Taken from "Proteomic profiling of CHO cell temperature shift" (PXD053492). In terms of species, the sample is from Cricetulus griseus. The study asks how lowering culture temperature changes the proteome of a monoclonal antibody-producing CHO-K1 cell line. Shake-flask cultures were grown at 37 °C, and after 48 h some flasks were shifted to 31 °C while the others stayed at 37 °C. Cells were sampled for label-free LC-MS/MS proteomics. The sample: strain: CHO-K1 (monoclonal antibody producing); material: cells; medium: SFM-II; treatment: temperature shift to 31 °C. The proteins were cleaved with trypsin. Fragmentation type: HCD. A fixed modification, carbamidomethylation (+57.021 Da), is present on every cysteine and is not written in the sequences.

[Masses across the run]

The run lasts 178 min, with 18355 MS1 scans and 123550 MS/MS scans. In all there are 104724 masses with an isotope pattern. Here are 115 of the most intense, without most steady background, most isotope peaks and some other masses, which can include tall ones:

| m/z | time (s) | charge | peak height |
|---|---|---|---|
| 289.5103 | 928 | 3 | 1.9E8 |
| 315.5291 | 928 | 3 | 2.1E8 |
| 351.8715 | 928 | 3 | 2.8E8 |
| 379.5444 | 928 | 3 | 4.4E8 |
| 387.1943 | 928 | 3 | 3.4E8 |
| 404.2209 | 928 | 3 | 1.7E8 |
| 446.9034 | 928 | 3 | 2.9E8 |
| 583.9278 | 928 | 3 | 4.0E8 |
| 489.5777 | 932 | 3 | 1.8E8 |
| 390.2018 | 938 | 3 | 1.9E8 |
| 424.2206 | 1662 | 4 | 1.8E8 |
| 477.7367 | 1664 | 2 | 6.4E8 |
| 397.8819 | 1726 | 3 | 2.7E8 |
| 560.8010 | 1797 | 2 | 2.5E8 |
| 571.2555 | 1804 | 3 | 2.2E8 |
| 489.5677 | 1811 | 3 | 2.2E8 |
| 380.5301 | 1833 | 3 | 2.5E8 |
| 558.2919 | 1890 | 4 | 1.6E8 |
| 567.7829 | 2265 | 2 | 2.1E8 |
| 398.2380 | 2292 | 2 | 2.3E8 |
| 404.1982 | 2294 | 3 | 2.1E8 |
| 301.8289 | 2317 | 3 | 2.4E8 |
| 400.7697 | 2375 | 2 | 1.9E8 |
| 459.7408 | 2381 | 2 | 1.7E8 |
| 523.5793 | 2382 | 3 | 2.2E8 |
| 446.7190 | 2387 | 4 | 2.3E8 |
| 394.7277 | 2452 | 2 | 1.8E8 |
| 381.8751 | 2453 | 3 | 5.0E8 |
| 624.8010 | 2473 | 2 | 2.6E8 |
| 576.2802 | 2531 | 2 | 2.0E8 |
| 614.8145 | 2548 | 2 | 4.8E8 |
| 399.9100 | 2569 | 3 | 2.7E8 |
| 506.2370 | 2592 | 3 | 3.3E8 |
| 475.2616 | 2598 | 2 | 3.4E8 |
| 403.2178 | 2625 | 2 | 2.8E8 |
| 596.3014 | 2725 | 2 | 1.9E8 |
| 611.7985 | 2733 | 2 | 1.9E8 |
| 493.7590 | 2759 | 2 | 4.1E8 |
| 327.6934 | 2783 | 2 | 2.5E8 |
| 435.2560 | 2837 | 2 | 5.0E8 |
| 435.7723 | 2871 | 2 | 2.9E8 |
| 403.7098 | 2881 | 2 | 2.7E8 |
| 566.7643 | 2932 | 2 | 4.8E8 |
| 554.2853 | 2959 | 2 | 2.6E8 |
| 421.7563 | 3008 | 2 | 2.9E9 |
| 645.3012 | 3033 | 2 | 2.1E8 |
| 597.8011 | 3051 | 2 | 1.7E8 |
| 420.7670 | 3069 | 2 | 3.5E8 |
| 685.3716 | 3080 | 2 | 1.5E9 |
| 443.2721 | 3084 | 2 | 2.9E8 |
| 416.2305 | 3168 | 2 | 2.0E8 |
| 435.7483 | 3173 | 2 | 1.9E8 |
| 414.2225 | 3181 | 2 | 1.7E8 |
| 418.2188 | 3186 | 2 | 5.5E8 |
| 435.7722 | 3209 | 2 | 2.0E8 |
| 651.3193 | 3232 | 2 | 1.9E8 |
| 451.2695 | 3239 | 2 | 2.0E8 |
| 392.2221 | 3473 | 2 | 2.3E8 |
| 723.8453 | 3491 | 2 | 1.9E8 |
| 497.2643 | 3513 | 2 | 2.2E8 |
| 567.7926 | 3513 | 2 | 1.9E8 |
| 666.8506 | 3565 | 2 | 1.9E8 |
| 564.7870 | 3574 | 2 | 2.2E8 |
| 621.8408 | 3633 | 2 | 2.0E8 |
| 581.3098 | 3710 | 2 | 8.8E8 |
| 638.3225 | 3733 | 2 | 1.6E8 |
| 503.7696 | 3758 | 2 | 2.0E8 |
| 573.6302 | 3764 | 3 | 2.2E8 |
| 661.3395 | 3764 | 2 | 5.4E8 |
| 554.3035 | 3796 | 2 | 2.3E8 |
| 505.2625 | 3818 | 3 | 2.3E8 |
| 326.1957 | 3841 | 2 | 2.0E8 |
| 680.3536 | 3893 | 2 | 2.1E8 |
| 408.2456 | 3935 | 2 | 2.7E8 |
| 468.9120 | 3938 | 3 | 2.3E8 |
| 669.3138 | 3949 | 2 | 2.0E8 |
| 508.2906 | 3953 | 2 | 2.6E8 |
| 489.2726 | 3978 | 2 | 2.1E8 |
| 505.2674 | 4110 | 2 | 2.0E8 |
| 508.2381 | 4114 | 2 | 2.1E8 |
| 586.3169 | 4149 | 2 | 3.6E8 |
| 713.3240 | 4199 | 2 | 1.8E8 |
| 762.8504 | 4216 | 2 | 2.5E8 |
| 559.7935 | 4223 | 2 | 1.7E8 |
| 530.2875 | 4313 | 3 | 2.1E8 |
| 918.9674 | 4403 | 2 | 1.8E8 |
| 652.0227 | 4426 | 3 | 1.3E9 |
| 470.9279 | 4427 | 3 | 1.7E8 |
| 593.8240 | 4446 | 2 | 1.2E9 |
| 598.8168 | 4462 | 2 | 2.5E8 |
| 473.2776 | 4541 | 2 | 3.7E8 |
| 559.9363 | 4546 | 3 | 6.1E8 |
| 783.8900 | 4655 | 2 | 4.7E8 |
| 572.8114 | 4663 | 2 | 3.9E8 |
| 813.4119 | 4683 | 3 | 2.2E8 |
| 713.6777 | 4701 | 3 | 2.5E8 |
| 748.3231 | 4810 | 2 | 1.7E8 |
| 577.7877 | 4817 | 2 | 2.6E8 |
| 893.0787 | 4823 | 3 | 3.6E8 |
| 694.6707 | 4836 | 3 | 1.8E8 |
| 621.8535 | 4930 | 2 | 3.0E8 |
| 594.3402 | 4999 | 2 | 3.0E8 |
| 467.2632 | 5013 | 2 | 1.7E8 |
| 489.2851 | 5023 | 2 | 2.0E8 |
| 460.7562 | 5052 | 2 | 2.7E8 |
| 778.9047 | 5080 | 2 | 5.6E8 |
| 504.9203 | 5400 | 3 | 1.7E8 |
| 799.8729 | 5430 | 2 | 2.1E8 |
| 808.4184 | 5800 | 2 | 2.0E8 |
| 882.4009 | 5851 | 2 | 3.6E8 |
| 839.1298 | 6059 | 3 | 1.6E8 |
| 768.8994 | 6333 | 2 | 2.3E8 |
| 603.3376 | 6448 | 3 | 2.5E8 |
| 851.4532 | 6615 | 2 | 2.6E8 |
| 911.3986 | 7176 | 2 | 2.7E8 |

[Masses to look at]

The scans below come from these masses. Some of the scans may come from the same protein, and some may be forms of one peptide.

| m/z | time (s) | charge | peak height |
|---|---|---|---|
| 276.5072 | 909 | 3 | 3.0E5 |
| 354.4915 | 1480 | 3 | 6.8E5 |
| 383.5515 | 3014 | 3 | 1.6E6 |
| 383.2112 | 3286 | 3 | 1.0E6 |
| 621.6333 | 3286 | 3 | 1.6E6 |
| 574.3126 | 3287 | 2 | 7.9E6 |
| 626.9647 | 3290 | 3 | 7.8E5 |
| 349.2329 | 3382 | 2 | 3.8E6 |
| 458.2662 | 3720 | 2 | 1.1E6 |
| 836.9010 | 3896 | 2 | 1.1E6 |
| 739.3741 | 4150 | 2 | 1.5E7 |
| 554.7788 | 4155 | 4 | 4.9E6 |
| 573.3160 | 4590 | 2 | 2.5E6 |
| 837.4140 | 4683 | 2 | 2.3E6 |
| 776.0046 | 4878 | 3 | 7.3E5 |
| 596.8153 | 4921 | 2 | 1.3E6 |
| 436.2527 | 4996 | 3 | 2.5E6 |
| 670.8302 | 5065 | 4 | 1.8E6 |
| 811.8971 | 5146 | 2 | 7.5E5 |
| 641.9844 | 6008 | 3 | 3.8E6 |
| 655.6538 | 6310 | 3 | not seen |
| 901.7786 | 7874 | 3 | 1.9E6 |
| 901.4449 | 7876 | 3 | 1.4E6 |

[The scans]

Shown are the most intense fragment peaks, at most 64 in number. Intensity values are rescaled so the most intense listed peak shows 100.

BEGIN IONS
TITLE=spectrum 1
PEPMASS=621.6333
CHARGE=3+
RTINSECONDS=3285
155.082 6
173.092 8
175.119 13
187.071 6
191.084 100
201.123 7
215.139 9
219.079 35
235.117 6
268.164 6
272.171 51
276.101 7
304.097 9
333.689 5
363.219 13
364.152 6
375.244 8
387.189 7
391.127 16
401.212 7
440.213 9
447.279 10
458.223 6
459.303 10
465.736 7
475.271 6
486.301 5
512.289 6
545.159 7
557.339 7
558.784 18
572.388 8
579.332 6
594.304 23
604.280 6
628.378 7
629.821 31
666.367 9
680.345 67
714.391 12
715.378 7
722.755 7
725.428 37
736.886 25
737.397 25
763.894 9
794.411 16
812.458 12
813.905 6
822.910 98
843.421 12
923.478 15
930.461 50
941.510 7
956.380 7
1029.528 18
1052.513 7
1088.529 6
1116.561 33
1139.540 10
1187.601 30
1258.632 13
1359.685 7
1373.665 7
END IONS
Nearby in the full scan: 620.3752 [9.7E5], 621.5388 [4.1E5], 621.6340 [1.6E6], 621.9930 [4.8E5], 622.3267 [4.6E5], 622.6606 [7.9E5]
Potential peptides: {"SMGDITAASVSEANKEPR": "secure"}
Assigned peaks:
  175.119 y(1)
  272.171 y(2)
  401.212 y(3)
  714.391 y(6)
  843.421 y(7)
  930.461 y(8)
  465.736 y(8)^2
  1029.528 y(9)
  1116.561 y(10)
  558.784 y(10)^2
  1187.601 y(11)
  594.304 y(11)^2
  1258.632 y(12)
  629.821 y(12)^2
  1359.685 y(13)
  680.345 y(13)^2
  736.886 y(14)^2
  822.910 y(16)^2
  219.079 b(2)
  276.101 b(3)
  391.127 b(4)
  813.905 y(16)-H2O^2
  191.084 a(2)
  155.082 internal-TA-H2O
  173.092 internal-TA
  215.139 internal-IT
  304.097 internal-MGD
  387.189 internal-GDIT
Probably co-isolated: RGLGAGPGAGEESPAATLPR [z=3] - y(4) 486.301, b(6) 512.289, y(5) 557.339, y(6) 628.378, b(8) 666.367, y(7) 725.428, y(8) 812.458, b(12) 1052.513, b(13) 1139.540

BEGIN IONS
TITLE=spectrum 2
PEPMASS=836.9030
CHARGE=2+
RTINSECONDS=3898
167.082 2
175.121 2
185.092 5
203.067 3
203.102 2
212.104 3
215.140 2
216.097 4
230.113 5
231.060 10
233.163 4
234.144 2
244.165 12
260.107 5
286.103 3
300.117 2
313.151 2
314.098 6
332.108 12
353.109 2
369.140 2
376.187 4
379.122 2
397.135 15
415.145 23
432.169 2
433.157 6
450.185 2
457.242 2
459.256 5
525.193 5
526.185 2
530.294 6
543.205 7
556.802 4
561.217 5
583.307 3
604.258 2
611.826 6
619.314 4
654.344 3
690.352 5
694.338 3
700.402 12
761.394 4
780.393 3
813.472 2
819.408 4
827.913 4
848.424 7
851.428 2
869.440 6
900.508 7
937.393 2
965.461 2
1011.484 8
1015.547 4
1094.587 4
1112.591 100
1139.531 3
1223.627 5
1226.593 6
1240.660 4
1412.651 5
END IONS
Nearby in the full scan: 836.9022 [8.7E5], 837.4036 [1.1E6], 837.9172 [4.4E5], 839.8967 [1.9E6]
Potential peptides: {"FLDASQYSAAGNSSVR": "probable"}
Assigned peaks:
  175.121 y(1)
  619.314 y(6)
  690.352 y(7)
  761.394 y(8)
  848.424 y(9)
  1011.484 y(10)
  1139.531 y(11)
  1226.593 y(12)
  1412.651 y(14)
  376.187 b(3)
  233.163 a(2)

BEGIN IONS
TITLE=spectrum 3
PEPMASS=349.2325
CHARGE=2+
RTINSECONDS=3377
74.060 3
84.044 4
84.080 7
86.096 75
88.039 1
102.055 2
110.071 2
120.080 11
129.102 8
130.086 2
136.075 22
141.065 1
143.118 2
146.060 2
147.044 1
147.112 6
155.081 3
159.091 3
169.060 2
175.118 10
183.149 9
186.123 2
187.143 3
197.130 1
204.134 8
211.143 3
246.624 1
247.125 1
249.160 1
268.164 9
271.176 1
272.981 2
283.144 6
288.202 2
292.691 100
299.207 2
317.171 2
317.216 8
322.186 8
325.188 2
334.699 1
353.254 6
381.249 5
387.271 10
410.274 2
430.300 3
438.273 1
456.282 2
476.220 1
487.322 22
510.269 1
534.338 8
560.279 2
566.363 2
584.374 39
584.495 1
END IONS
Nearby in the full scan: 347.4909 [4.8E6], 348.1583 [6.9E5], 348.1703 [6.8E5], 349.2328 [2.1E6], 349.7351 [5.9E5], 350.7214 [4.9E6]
Potential peptides: {"LPGLIGK": "secure"}
Assigned peaks:
  147.112 y(1)
  204.134 y(2)
  317.216 y(3)
  430.300 y(4)
  487.322 y(5)
  584.374 y(6)
  292.691 y(6)^2
  211.143 b(2)
  268.164 b(3)
  381.249 b(4)
  129.102 y(1)-H2O
  130.086 y(1)-NH3
  186.123 y(2)-H2O
  299.207 y(3)-H2O
  183.149 a(2)
  353.254 a(4)
  155.081 internal-PG
  84.080 K-NH3 immonium
  86.096 L/I immonium

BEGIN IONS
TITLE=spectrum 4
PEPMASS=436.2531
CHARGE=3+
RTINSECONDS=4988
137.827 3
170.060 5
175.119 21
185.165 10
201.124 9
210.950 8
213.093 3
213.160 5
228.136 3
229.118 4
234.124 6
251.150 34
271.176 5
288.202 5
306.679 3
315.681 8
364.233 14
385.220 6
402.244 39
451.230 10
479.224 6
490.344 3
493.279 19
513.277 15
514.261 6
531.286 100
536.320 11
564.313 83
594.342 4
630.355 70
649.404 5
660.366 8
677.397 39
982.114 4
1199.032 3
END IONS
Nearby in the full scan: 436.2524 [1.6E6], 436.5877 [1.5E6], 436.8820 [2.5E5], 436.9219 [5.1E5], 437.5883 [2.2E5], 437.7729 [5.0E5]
Potential peptides: {"LHLEAIVENLR": "secure"}
Assigned peaks:
  175.119 y(1)
  288.202 y(2)
  402.244 y(3)
  531.286 y(4)
  630.355 y(5)
  315.681 y(5)^2
  251.150 b(2)
  364.233 b(3)
  493.279 b(4)
  564.313 b(5)
  677.397 b(6)
  271.176 y(2)-NH3
  385.220 y(3)-NH3
  513.277 y(4)-H2O
  514.261 y(4)-NH3
  306.679 y(5)-H2O^2
  536.320 a(5)
  649.404 a(6)
  185.165 internal-IV-CO
  201.124 internal-VE-CO
  213.160 internal-IV
  229.118 internal-VE
  451.230 internal-HLEA

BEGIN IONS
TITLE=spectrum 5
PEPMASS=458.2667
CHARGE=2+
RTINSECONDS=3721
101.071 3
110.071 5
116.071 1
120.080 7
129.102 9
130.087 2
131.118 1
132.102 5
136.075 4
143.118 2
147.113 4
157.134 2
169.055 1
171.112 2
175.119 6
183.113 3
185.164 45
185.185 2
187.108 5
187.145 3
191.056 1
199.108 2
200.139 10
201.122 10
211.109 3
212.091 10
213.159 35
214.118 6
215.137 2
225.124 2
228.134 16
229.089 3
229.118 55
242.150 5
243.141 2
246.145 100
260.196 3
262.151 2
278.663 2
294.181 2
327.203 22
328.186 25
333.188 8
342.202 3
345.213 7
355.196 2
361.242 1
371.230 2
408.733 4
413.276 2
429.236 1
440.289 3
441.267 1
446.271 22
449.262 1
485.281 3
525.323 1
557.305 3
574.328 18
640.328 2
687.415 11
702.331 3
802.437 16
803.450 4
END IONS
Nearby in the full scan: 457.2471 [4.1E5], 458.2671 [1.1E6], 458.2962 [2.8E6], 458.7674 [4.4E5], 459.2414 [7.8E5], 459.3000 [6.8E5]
Potential peptides: {"LDIQLASR": "secure"}
Assigned peaks:
  175.119 y(1)
  262.151 y(2)
  333.188 y(3)
  446.271 y(4)
  574.328 y(5)
  687.415 y(6)
  802.437 y(7)
  229.118 b(2)
  342.202 b(3)
  557.305 y(5)-NH3
  278.663 y(5)-H2O^2
  211.109 b(2)-H2O
  201.122 a(2)
  449.262 parent-H2O^2
  101.071 Q immonium

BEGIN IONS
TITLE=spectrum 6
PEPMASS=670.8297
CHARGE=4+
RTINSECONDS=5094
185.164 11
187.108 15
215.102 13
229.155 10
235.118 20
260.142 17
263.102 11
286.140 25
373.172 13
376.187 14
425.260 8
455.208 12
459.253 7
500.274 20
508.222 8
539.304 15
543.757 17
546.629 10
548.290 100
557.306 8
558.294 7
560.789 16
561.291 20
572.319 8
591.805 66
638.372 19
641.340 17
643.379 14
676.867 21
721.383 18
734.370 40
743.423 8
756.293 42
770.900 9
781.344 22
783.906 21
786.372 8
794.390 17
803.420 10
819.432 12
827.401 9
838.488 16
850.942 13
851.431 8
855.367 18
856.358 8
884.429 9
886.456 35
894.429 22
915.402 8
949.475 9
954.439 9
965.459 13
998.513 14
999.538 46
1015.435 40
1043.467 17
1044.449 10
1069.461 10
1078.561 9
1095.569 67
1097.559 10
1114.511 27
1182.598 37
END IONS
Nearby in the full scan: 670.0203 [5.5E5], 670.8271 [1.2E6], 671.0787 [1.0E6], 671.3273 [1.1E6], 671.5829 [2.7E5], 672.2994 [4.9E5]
Potential peptides: {"MKPPAACSGDVVDAVSPCSLVNHLR": "secure"}
Assigned peaks:
  425.260 y(3)
  539.304 y(4)
  638.372 y(5)
  838.488 y(7)
  998.513 y(8)
  1095.569 y(9)
  548.290 y(9)^2
  1182.598 y(10)
  591.805 y(10)^2
  641.340 y(11)^2
  734.370 y(13)^2
  783.906 y(14)^2
  260.142 b(2)
  1015.435 b(10)
  508.222 b(10)^2
  1114.511 b(11)
  187.108 internal-VS
  215.102 internal-DV
  286.140 internal-VDA
  373.172 internal-DAVS

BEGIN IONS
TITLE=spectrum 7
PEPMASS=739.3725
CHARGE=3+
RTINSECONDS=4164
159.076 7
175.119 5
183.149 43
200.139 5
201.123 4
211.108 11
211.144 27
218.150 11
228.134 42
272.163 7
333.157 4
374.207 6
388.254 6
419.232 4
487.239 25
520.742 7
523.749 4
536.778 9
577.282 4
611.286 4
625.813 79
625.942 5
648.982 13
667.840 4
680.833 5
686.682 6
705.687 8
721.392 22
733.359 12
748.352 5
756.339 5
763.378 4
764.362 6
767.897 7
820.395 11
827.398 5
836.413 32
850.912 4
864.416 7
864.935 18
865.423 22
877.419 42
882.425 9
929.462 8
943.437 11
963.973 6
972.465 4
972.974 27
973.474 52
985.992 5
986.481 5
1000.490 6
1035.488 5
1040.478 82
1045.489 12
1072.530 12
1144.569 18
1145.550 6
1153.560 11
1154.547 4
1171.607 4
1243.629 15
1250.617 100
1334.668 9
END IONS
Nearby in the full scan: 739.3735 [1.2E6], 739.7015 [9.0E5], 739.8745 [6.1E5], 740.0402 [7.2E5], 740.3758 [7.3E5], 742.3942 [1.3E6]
Potential peptides: {"TGISEGHTVYVVHDGFEGLAK": "secure"}
Assigned peaks:
  218.150 y(2)
  388.254 y(4)
  721.392 y(7)
  836.413 y(8)
  973.474 y(9)
  487.239 y(9)^2
  1072.530 y(10)
  536.778 y(10)^2
  1171.607 y(11)
  1334.668 y(12)
  667.840 y(12)^2
  767.897 y(14)^2
  864.935 y(16)^2
  929.462 y(17)^2
  972.974 y(18)^2
  648.982 y(18)^3
  686.682 y(19)^3
  705.687 y(20)^3
  159.076 b(2)
  272.163 b(3)
  882.425 b(9)
  1045.489 b(10)
  1144.569 b(11)
  1243.629 b(12)
  748.352 b(14)^2
  943.437 b(18)^2
  1035.488 b(20)^2
  200.139 y(2)-H2O
  201.123 y(2)-NH3
  963.973 y(18)-H2O^2
  864.416 b(9)-H2O
  733.359 parent-H2O^3
Probably co-isolated: VQPIYGGTNEIMR [z=2] - y(1) 175.119, b(2) 228.134, y(6) 763.378, y(7) 820.395, y(8) 877.419, y(9) 1040.478, y(10) 1153.560, y(11) 1250.617

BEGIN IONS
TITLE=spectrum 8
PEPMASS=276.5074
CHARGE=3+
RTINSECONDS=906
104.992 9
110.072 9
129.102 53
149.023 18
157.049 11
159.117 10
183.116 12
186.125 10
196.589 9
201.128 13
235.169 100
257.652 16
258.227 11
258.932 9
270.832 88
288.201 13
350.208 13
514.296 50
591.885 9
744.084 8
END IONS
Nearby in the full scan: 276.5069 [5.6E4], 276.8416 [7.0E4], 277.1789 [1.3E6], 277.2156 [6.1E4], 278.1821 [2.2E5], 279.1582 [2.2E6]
Potential peptides: {"KGKPELR": "secure"}
Assigned peaks:
  288.201 y(2)
  514.296 y(4)
  257.652 y(4)^2
  350.208 y(6)^2
  186.125 b(2)
  270.832 parent-NH3^3

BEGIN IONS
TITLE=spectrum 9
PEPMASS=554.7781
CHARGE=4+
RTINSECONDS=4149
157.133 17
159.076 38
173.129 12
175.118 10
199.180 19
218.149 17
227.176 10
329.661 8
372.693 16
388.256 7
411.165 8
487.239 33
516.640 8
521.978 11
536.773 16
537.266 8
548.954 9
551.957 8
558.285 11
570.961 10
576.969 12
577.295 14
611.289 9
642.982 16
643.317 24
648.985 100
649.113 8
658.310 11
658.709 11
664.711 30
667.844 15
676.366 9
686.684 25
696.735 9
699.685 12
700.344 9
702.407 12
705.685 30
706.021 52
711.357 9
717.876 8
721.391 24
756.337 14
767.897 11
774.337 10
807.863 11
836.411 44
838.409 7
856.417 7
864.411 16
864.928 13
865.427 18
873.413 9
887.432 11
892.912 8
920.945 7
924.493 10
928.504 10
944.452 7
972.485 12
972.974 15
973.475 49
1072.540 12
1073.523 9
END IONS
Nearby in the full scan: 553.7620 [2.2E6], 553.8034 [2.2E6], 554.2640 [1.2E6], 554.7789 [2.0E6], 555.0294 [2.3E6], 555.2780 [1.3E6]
The same neutral mass as scan 7, in a different charge state and at about the same time. The peaks in common include scan 7's y(10)^2, y(12)^2, y(14)^2, y(16)^2, y(18)^2, y(18)^3, y(19)^3 and y(20)^3.
Potential peptides: {"TGISEGHTVYVVHDGFEGLAK": "secure"}
Assigned peaks:
  218.149 y(2)
  388.256 y(4)
  721.391 y(7)
  836.411 y(8)
  973.475 y(9)
  487.239 y(9)^2
  1072.540 y(10)
  536.773 y(10)^2
  667.844 y(12)^2
  767.897 y(14)^2
  864.928 y(16)^2
  576.969 y(16)^3
  972.974 y(18)^2
  648.985 y(18)^3
  686.684 y(19)^3
  705.685 y(20)^3
  159.076 b(2)
  577.295 y(11)-H2O^2
  856.417 y(16)-NH3^2
  920.945 y(17)-NH3^2
  864.411 b(9)-H2O
  411.165 internal-SEGH
  706.021 y(20)^3 13C
  865.427 y(16)^2 13C

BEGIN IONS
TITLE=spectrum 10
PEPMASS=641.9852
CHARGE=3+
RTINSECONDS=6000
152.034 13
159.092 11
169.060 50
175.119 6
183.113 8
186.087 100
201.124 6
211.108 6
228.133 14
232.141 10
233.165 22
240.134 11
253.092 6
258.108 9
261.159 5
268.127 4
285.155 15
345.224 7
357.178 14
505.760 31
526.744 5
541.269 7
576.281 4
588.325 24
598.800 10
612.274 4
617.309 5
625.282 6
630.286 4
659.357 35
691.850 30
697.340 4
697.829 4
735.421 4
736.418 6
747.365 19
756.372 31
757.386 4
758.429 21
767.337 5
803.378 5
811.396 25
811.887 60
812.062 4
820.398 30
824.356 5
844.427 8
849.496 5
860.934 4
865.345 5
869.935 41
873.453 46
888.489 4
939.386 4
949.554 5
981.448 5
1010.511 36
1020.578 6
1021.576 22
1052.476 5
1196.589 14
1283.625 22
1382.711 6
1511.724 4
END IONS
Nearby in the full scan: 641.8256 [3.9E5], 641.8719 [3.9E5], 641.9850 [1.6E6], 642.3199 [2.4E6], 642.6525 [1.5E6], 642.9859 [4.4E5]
Potential peptides: {"GQVQEVSWHDVAGWLGR": "secure"}
Assigned peaks:
  175.119 y(1)
  232.141 y(2)
  345.224 y(3)
  588.325 y(5)
  659.357 y(6)
  758.429 y(7)
  873.453 y(8)
  1010.511 y(9)
  505.760 y(9)^2
  1196.589 y(10)
  598.800 y(10)^2
  1283.625 y(11)
  1382.711 y(12)
  691.850 y(12)^2
  1511.724 y(13)
  756.372 y(13)^2
  820.398 y(14)^2
  869.935 y(15)^2
  186.087 b(2)
  285.155 b(3)
  747.365 y(13)-H2O^2
  811.396 y(14)-H2O^2
  811.887 y(14)-NH3^2
  860.934 y(15)-H2O^2
  169.060 b(2)-NH3
  268.127 b(3)-NH3
  228.133 internal-QV
  253.092 internal-HD
  258.108 internal-QE
  357.178 internal-VQE
  159.092 W immonium

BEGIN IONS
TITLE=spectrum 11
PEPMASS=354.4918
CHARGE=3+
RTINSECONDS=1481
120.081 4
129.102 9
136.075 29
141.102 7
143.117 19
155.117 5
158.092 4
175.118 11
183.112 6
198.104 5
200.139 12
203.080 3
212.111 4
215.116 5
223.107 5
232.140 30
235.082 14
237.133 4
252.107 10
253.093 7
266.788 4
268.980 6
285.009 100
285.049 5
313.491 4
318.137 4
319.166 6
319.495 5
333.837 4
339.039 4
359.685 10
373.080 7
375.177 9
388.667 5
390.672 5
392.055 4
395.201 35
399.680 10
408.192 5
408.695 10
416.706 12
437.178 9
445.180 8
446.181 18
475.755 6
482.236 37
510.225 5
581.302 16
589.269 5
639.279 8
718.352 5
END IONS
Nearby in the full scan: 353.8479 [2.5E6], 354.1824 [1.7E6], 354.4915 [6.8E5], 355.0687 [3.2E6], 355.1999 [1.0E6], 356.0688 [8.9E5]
Potential peptides: {"GLDHEDYGR": "secure"}
Assigned peaks:
  175.118 y(1)
  232.140 y(2)
  395.201 y(3)
  198.104 y(3)^2
  510.225 y(4)
  388.667 y(6)^2
  446.181 y(7)^2
  158.092 y(1)-NH3
  215.116 y(2)-NH3
  437.178 y(7)-H2O^2
  143.117 a(2)
  136.075 Y immonium

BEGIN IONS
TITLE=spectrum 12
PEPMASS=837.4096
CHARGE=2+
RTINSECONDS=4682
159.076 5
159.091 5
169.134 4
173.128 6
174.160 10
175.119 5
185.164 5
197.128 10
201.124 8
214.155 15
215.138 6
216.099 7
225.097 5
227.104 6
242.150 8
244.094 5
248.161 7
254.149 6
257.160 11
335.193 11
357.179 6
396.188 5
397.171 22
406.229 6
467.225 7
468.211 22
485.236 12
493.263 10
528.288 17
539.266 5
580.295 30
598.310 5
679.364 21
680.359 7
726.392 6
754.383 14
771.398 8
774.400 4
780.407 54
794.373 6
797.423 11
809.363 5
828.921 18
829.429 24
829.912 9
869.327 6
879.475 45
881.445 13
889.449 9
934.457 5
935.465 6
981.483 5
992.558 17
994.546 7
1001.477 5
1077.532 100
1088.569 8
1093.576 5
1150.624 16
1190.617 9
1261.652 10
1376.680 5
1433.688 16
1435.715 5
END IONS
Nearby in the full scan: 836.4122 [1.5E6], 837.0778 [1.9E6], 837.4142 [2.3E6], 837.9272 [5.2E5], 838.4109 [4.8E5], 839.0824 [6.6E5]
Potential peptides: not identified

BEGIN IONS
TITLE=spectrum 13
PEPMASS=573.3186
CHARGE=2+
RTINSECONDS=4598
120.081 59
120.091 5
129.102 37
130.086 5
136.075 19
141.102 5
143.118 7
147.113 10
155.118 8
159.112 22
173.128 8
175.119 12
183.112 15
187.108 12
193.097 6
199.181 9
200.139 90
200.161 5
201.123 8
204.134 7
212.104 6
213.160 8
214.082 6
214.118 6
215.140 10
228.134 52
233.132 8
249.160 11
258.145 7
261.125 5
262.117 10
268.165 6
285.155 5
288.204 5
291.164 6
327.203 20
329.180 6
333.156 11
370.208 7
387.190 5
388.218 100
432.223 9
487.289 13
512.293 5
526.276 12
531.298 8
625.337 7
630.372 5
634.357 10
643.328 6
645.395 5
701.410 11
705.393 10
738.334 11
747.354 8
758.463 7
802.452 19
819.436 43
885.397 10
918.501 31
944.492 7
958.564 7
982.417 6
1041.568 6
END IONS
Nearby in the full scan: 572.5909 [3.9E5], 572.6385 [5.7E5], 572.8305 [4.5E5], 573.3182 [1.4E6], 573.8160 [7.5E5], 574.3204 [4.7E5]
Potential peptides: {"NLVNAFVPSGK": "secure"}
Assigned peaks:
  147.113 y(1)
  204.134 y(2)
  291.164 y(3)
  388.218 y(4)
  487.289 y(5)
  634.357 y(6)
  705.393 y(7)
  819.436 y(8)
  918.501 y(9)
  228.134 b(2)
  327.203 b(3)
  129.102 y(1)-H2O
  130.086 y(1)-NH3
  187.108 y(2)-NH3
  370.208 y(4)-H2O
  200.139 a(2)
  213.160 internal-LV
  214.118 internal-VN
  285.155 internal-VNA
  333.156 internal-NAF
  432.223 internal-VNAF
  120.081 F immonium

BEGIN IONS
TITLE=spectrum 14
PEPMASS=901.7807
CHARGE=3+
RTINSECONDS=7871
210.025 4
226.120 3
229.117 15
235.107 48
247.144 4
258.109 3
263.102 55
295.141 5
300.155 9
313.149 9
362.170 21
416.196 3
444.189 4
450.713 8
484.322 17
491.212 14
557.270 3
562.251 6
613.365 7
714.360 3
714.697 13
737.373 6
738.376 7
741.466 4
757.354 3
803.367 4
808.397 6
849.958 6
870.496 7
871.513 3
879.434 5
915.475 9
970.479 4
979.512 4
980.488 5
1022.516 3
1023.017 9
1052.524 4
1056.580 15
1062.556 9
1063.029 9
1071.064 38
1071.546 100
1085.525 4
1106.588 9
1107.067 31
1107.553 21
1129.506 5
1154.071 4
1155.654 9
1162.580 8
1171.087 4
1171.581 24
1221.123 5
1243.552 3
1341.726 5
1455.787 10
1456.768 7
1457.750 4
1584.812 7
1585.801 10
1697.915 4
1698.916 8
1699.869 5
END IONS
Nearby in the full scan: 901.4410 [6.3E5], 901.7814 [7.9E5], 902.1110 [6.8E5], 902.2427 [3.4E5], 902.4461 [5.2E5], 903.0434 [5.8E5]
Potential peptides: {"DFVEAPSQMLEN[Deamidated]WVWEKEPLVR": "probable"}
Assigned peaks:
  484.322 y(4)
  613.365 y(5)
  741.466 y(6)
  870.496 y(7)
  1056.580 y(8)
  1155.654 y(9)
  1341.726 y(10)
  1456.768 y(11)
  1585.801 y(12)
  1698.916 y(13)
  849.958 y(13)^2
  915.475 y(14)^2
  979.512 y(15)^2
  1023.017 y(16)^2
  1071.546 y(17)^2
  1107.067 y(18)^2
  1171.581 y(19)^2
  1221.123 y(20)^2
  263.102 b(2)
  362.170 b(3)
  491.212 b(4)
  562.251 b(5)
  970.479 y(15)-H2O^2
  1063.029 y(17)-NH3^2
  1162.580 y(19)-H2O^2
  235.107 a(2)
  229.117 internal-VE
  247.144 internal-FV
  295.141 internal-PSQ-H2O
  300.155 internal-VEA
  313.149 internal-PSQ
  444.189 internal-PSQM

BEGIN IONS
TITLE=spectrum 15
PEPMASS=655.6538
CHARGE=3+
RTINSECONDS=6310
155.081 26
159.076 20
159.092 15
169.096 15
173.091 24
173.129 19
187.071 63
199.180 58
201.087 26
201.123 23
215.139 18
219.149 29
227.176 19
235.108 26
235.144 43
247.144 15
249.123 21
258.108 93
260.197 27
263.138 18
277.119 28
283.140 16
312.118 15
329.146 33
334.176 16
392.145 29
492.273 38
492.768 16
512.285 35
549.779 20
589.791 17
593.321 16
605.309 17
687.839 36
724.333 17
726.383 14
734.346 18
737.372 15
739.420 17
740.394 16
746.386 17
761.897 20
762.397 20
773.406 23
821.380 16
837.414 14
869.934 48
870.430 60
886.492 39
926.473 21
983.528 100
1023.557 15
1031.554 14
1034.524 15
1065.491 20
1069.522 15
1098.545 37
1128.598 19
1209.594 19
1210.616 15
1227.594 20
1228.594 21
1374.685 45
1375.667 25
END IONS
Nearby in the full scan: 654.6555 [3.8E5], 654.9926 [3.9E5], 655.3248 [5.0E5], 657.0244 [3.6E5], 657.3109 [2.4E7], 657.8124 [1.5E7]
Potential peptides: {"ADAAYVFEDPFNIHDLK": "probable"}
Assigned peaks:
  260.197 y(2)
  512.285 y(4)
  739.420 y(6)
  886.492 y(7)
  983.528 y(8)
  492.273 y(8)^2
  1098.545 y(9)
  549.779 y(9)^2
  1227.594 y(10)
  1374.685 y(11)
  687.839 y(11)^2
  737.372 y(12)^2
  187.071 b(2)
  258.108 b(3)
  329.146 b(4)
  1209.594 y(10)-H2O
  605.309 y(10)-H2O^2
  159.076 a(2)
  334.176 internal-AYV
  392.145 internal-FED
  1228.594 y(10) 13C

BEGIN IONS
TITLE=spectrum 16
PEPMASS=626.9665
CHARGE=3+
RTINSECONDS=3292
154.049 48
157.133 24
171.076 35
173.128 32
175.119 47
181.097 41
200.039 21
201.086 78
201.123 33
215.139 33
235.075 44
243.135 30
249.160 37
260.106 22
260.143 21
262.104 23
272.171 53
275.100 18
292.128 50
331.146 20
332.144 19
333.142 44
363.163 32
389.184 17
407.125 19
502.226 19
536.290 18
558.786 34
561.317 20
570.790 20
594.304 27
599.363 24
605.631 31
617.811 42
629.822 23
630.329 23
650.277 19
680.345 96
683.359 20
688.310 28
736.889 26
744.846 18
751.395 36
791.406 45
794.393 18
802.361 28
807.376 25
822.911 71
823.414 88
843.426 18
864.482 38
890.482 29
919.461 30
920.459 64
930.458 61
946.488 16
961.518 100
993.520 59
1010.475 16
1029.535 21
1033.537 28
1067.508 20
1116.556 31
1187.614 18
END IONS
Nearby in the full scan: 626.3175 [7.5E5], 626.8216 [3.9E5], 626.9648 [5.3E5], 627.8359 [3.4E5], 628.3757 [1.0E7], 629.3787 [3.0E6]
Relative to scan 1, the neutral mass is about 16.00 Da heavier. The peaks in common include that scan's y(10), y(10)^2, y(11), y(11)^2, y(12)^2, y(13)^2, y(14)^2 and y(16)^2. Shifted by that mass: that scan's b(2) to 235.075, b(4) to 407.125.
Potential peptides: {"SM[Oxidation]GDITAASVSEANKEPR": "secure"}
Assigned peaks:
  175.119 y(1)
  272.171 y(2)
  843.426 y(7)
  930.458 y(8)
  1029.535 y(9)
  1116.556 y(10)
  558.786 y(10)^2
  1187.614 y(11)
  594.304 y(11)^2
  629.822 y(12)^2
  680.345 y(13)^2
  736.889 y(14)^2
  794.393 y(15)^2
  822.911 y(16)^2
  235.075 b(2)
  407.125 b(4)
  171.076 b(2)-CH4SO
  605.631 parent-CH4SO^3
  630.329 y(12)^2 13C
  823.414 y(16)^2 13C

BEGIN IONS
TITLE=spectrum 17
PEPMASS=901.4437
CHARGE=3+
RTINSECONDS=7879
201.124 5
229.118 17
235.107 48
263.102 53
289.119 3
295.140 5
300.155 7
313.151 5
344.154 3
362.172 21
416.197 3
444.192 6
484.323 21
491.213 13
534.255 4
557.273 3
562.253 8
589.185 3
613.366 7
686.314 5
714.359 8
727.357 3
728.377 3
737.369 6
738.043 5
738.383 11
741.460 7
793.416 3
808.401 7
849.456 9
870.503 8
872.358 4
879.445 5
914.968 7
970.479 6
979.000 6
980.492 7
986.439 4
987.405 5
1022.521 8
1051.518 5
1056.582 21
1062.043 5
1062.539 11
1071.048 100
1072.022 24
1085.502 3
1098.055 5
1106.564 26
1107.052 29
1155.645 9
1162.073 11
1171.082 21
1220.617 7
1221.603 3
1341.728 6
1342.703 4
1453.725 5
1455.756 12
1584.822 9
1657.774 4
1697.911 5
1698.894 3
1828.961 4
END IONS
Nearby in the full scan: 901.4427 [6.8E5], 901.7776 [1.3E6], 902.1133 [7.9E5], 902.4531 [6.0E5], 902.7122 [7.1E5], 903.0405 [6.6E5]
Against scan 14, this peptide measures about 1.01 Da lighter. Shared peaks include that scan's b(5), y(4), y(5), y(6), y(7), y(8), y(9) and y(10). Shifted by that mass, divided by the ion's charge: scan 14's y(11) to 1455.756, y(12) to 1584.822, y(13) to 1697.911, y(13)^2 to 849.456, y(14)^2 to 914.968.
Potential peptides: {"DFVEAPSQMLENWVWEKEPLVR": "secure"}
Assigned peaks:
  484.323 y(4)
  613.366 y(5)
  741.460 y(6)
  870.503 y(7)
  1056.582 y(8)
  1155.645 y(9)
  1341.728 y(10)
  1455.756 y(11)
  1584.822 y(12)
  1697.911 y(13)
  849.456 y(13)^2
  1828.961 y(14)
  914.968 y(14)^2
  979.000 y(15)^2
  1022.521 y(16)^2
  1071.048 y(17)^2
  1106.564 y(18)^2
  1171.082 y(19)^2
  1220.617 y(20)^2
  263.102 b(2)
  362.172 b(3)
  491.213 b(4)
  562.253 b(5)
  970.479 y(15)-NH3^2
  1062.043 y(17)-H2O^2
  1062.539 y(17)-NH3^2
  1098.055 y(18)-NH3^2
  1162.073 y(19)-H2O^2
  344.154 b(3)-H2O
  235.107 a(2)
  534.255 a(5)
  201.124 internal-VE-CO
  229.118 internal-VE
  295.140 internal-PSQ-H2O
  300.155 internal-VEA
  313.151 internal-PSQ
  444.192 internal-PSQM
  557.273 internal-PSQML
  686.314 internal-PSQMLE

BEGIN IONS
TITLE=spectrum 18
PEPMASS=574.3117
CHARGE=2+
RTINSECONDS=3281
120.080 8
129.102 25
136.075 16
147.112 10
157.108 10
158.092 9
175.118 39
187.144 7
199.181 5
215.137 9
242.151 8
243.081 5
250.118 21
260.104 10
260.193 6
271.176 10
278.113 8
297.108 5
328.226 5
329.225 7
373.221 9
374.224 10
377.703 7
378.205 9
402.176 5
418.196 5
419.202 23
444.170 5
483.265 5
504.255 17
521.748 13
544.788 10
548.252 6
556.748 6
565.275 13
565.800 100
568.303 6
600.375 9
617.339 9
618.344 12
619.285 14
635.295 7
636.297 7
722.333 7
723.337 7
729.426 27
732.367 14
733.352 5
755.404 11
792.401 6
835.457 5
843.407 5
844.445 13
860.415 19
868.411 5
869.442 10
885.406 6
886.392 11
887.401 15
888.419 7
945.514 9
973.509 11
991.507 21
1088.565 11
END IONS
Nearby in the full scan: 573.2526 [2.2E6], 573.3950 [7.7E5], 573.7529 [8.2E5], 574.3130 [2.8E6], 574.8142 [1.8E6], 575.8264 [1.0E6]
Potential peptides: {"RFDEAIQLR": "secure"}
Assigned peaks:
  175.118 y(1)
  600.375 y(5)
  729.426 y(6)
  844.445 y(7)
  991.507 y(8)
  419.202 b(3)
  548.252 b(4)
  619.285 b(5)
  732.367 b(6)
  860.415 b(7)
  973.509 b(8)
  157.108 y(1)-H2O
  158.092 y(1)-NH3
  271.176 y(2)-NH3
  402.176 b(3)-NH3
  843.407 b(7)-NH3
  945.514 a(8)
  565.800 parent-NH3^2
  242.151 internal-IQ
  120.080 F immonium

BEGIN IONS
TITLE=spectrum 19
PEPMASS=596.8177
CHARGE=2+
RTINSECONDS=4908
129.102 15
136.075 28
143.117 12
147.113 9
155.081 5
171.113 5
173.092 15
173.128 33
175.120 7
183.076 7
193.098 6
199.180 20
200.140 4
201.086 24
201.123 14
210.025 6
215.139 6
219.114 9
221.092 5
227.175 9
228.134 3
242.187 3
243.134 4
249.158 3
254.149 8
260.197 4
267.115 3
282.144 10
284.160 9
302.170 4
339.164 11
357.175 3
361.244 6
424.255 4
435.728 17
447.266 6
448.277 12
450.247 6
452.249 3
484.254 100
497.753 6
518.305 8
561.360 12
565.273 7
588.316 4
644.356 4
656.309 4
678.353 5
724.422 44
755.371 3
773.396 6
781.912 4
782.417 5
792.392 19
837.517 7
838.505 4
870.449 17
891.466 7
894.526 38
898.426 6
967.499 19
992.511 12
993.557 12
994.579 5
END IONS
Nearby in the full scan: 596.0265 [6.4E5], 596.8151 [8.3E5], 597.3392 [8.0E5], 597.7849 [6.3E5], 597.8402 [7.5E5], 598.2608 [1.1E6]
Potential peptides: {"SLTVNLDFQR": "secure"}
Assigned peaks:
  175.120 y(1)
  450.247 y(3)
  565.273 y(4)
  678.353 y(5)
  792.392 y(6)
  891.466 y(7)
  992.511 y(8)
  201.123 b(2)
  302.170 b(3)
  284.160 b(3)-H2O
  173.128 a(2)
Probably co-isolated: EAVGIYISTLK [z=2] - y(1) 147.113, b(2) 201.086, y(2) 260.197, b(4) 357.175, y(3) 361.244, y(4) 448.277, y(5) 561.360, y(6) 724.422, y(8) 894.526

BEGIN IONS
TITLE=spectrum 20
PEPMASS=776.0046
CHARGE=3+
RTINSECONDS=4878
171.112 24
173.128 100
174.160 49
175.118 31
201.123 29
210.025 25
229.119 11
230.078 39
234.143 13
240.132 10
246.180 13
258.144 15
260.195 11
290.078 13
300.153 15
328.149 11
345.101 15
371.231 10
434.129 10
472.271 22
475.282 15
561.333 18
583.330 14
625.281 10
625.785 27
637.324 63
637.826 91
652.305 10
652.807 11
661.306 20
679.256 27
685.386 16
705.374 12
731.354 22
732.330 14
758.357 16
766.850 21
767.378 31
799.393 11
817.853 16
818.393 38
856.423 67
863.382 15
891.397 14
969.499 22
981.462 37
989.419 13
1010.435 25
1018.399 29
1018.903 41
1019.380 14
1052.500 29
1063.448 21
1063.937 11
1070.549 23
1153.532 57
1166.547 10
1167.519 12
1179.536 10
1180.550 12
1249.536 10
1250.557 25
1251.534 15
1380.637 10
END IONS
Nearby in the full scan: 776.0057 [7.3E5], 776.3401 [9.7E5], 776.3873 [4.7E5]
Potential peptides: {"SIDNDFCGTDMTIGTDSALHR": "probable"}
Assigned peaks:
  175.118 y(1)
  583.330 y(5)
  799.393 y(7)
  856.423 y(8)
  969.499 y(9)
  1070.549 y(10)
  817.853 y(15)^2
  891.397 y(16)^2
  1063.448 y(19)^2
  201.123 b(2)
  173.128 a(2)
  345.101 internal-DND
  434.129 internal-CGTD

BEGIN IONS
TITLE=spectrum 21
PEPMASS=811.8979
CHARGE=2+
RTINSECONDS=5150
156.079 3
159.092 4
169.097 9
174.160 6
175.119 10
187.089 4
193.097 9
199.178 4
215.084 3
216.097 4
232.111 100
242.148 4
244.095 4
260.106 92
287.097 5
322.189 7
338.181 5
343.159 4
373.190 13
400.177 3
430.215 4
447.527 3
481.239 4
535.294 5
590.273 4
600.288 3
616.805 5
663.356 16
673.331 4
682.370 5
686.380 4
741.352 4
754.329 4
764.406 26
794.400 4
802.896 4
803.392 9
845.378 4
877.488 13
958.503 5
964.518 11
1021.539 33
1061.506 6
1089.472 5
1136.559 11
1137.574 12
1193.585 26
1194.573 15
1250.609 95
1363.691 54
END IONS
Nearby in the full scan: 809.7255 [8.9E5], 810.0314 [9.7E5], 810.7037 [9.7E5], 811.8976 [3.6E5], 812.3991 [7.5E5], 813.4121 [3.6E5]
Potential peptides: {"CVIGGDGSLTGANVFR": "secure"}
Assigned peaks:
  175.119 y(1)
  322.189 y(2)
  535.294 y(4)
  663.356 y(6)
  764.406 y(7)
  877.488 y(8)
  964.518 y(9)
  1021.539 y(10)
  1136.559 y(11)
  1193.585 y(12)
  1250.609 y(13)
  1363.691 y(14)
  260.106 b(2)
  373.190 b(3)
  430.215 b(4)
  616.805 y(13)-H2O^2
  232.111 a(2)
  802.896 parent-H2O^2
  803.392 parent-NH3^2
  287.097 internal-GGDG
  343.159 internal-IGGD

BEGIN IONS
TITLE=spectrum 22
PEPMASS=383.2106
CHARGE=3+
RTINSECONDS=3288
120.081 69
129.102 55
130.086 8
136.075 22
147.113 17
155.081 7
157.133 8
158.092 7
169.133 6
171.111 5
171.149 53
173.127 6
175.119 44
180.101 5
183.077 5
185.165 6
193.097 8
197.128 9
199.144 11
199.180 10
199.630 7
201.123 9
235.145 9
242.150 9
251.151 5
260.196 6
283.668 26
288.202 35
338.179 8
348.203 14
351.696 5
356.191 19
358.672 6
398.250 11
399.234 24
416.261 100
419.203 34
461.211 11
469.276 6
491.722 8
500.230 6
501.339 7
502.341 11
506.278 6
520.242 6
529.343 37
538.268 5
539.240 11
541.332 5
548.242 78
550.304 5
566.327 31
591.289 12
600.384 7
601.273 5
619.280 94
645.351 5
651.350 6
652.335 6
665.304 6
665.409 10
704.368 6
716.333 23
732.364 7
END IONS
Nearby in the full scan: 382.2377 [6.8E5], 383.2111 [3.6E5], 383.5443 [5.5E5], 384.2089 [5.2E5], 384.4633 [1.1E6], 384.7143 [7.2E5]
Same neutral mass as scan 18, at another charge and at about the same time. The peaks in common include that scan's b(3), b(4), b(5), b(6), y(1) and y(5).
Potential peptides: {"RFDEAIQLR": "secure"}
Assigned peaks:
  175.119 y(1)
  288.202 y(2)
  416.261 y(3)
  529.343 y(4)
  600.384 y(5)
  419.203 b(3)
  548.242 b(4)
  619.280 b(5)
  732.364 b(6)
  158.092 y(1)-NH3
  398.250 y(3)-H2O
  399.234 y(3)-NH3
  601.273 b(5)-H2O
  591.289 a(5)
  704.368 a(6)
  242.150 internal-IQ
  120.081 F immonium

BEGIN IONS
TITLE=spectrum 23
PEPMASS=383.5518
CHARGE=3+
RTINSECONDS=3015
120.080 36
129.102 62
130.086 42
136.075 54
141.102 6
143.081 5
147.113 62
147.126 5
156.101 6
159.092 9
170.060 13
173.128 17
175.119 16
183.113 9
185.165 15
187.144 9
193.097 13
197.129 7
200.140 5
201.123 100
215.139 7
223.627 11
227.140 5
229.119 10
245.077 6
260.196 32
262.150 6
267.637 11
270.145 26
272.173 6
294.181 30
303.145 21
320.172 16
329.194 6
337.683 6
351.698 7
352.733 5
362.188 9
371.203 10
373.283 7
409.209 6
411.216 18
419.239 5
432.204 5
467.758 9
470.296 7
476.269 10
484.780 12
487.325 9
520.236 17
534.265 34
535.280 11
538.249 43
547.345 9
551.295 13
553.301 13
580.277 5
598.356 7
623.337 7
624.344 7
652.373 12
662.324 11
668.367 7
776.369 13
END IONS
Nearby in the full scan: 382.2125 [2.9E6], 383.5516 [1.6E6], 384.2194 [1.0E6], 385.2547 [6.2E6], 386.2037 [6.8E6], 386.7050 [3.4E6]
Potential peptides: {"YRVDQNLLK": "secure"}
Assigned peaks:
  147.113 y(1)
  260.196 y(2)
  373.283 y(3)
  187.144 y(3)^2
  487.325 y(4)
  320.172 b(2)
  419.239 b(3)
  534.265 b(4)
  267.637 b(4)^2
  662.324 b(5)
  776.369 b(6)
  129.102 y(1)-H2O
  130.086 y(1)-NH3
  470.296 y(4)-NH3
  598.356 y(5)-NH3
  484.780 y(8)-NH3^2
  303.145 b(2)-NH3
  371.203 internal-RVD
  136.075 Y immonium

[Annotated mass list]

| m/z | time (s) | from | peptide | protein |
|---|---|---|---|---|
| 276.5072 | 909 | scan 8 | KGKPELR | Large ribosomal subunit protein uL14 (A0A061I021) |
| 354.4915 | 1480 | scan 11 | GLDHEDYGR | Tight junction protein 2 (A0A8C2MZK3) |
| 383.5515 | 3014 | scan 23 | YRVDQNLLK | Thop1 |
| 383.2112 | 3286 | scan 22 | RFDEAIQLR | Pfkl |
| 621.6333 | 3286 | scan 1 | SMGDITAASVSEANKEPR | Tight junction protein 2 (A0A8C2MZK3) |
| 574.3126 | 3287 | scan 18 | RFDEAIQLR | Pfkl |
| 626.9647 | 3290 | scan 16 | SM[Oxidation]GDITAASVSEANKEPR | Tight junction protein 2 (A0A8C2MZK3) |
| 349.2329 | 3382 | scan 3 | LPGLIGK | Asah1 |
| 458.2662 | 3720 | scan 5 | LDIQLASR | Commd2 |
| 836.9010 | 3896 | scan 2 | FLDASQYSAAGNSSVR | Exoc4 |
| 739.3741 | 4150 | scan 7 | TGISEGHTVYVVHDGFEGLAK | Pfkl |
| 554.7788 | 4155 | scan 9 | TGISEGHTVYVVHDGFEGLAK | Pfkl |
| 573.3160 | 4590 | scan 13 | NLVNAFVPSGK | Asah1 |
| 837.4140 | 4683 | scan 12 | unknown | - |
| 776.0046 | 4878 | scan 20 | SIDNDFCGTDMTIGTDSALHR | Pfkl |
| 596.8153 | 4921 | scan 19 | SLTVNLDFQR | Asah1 |
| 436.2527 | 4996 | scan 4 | LHLEAIVENLR | Pfkl |
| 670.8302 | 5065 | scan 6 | MKPPAACSGDVVDAVSPCSLVNHLR | Thop1 |
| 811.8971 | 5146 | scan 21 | CVIGGDGSLTGANVFR | Pfkl |
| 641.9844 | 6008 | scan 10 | GQVQEVSWHDVAGWLGR | Pfkl |
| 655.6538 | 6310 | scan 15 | ADAAYVFEDPFNIHDLK | Pfkl |
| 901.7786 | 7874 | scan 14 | DFVEAPSQMLEN[Deamidated]WVWEKEPLVR | Thop1 |
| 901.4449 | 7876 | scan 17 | DFVEAPSQMLENWVWEKEPLVR | Thop1 |

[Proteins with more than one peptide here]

- Scans 1, 11 and 16: 2 peptides of Tight junction protein 2 (LOC107976993, A0A8C2MZK3). These scans cover residues 200-208 and 462-479 of its 1184 residues.
- Scans 3, 13 and 19: 3 peptides of Acid ceramidase (Asah1, A0A9J7EZ11). These scans cover residues 137-147, 156-162 and 239-248 of its 450 residues.
- Scans 4, 7, 9, 10, 15, 18, 20, 21 and 22: 7 peptides of ATP-dependent 6-phosphofructokinase (Pfkl, A0A8C2M7T8). These scans cover residues 114-129, 164-184, 366-374, 424-461, 475-485 and 589-605 of its 780 residues.
- Scans 6, 14, 17 and 23: 3 peptides of Thimet oligopeptidase (Thop1, A0A9J7JTR1). These scans cover residues 1-25, 361-369 and 511-532 of its 699 residues.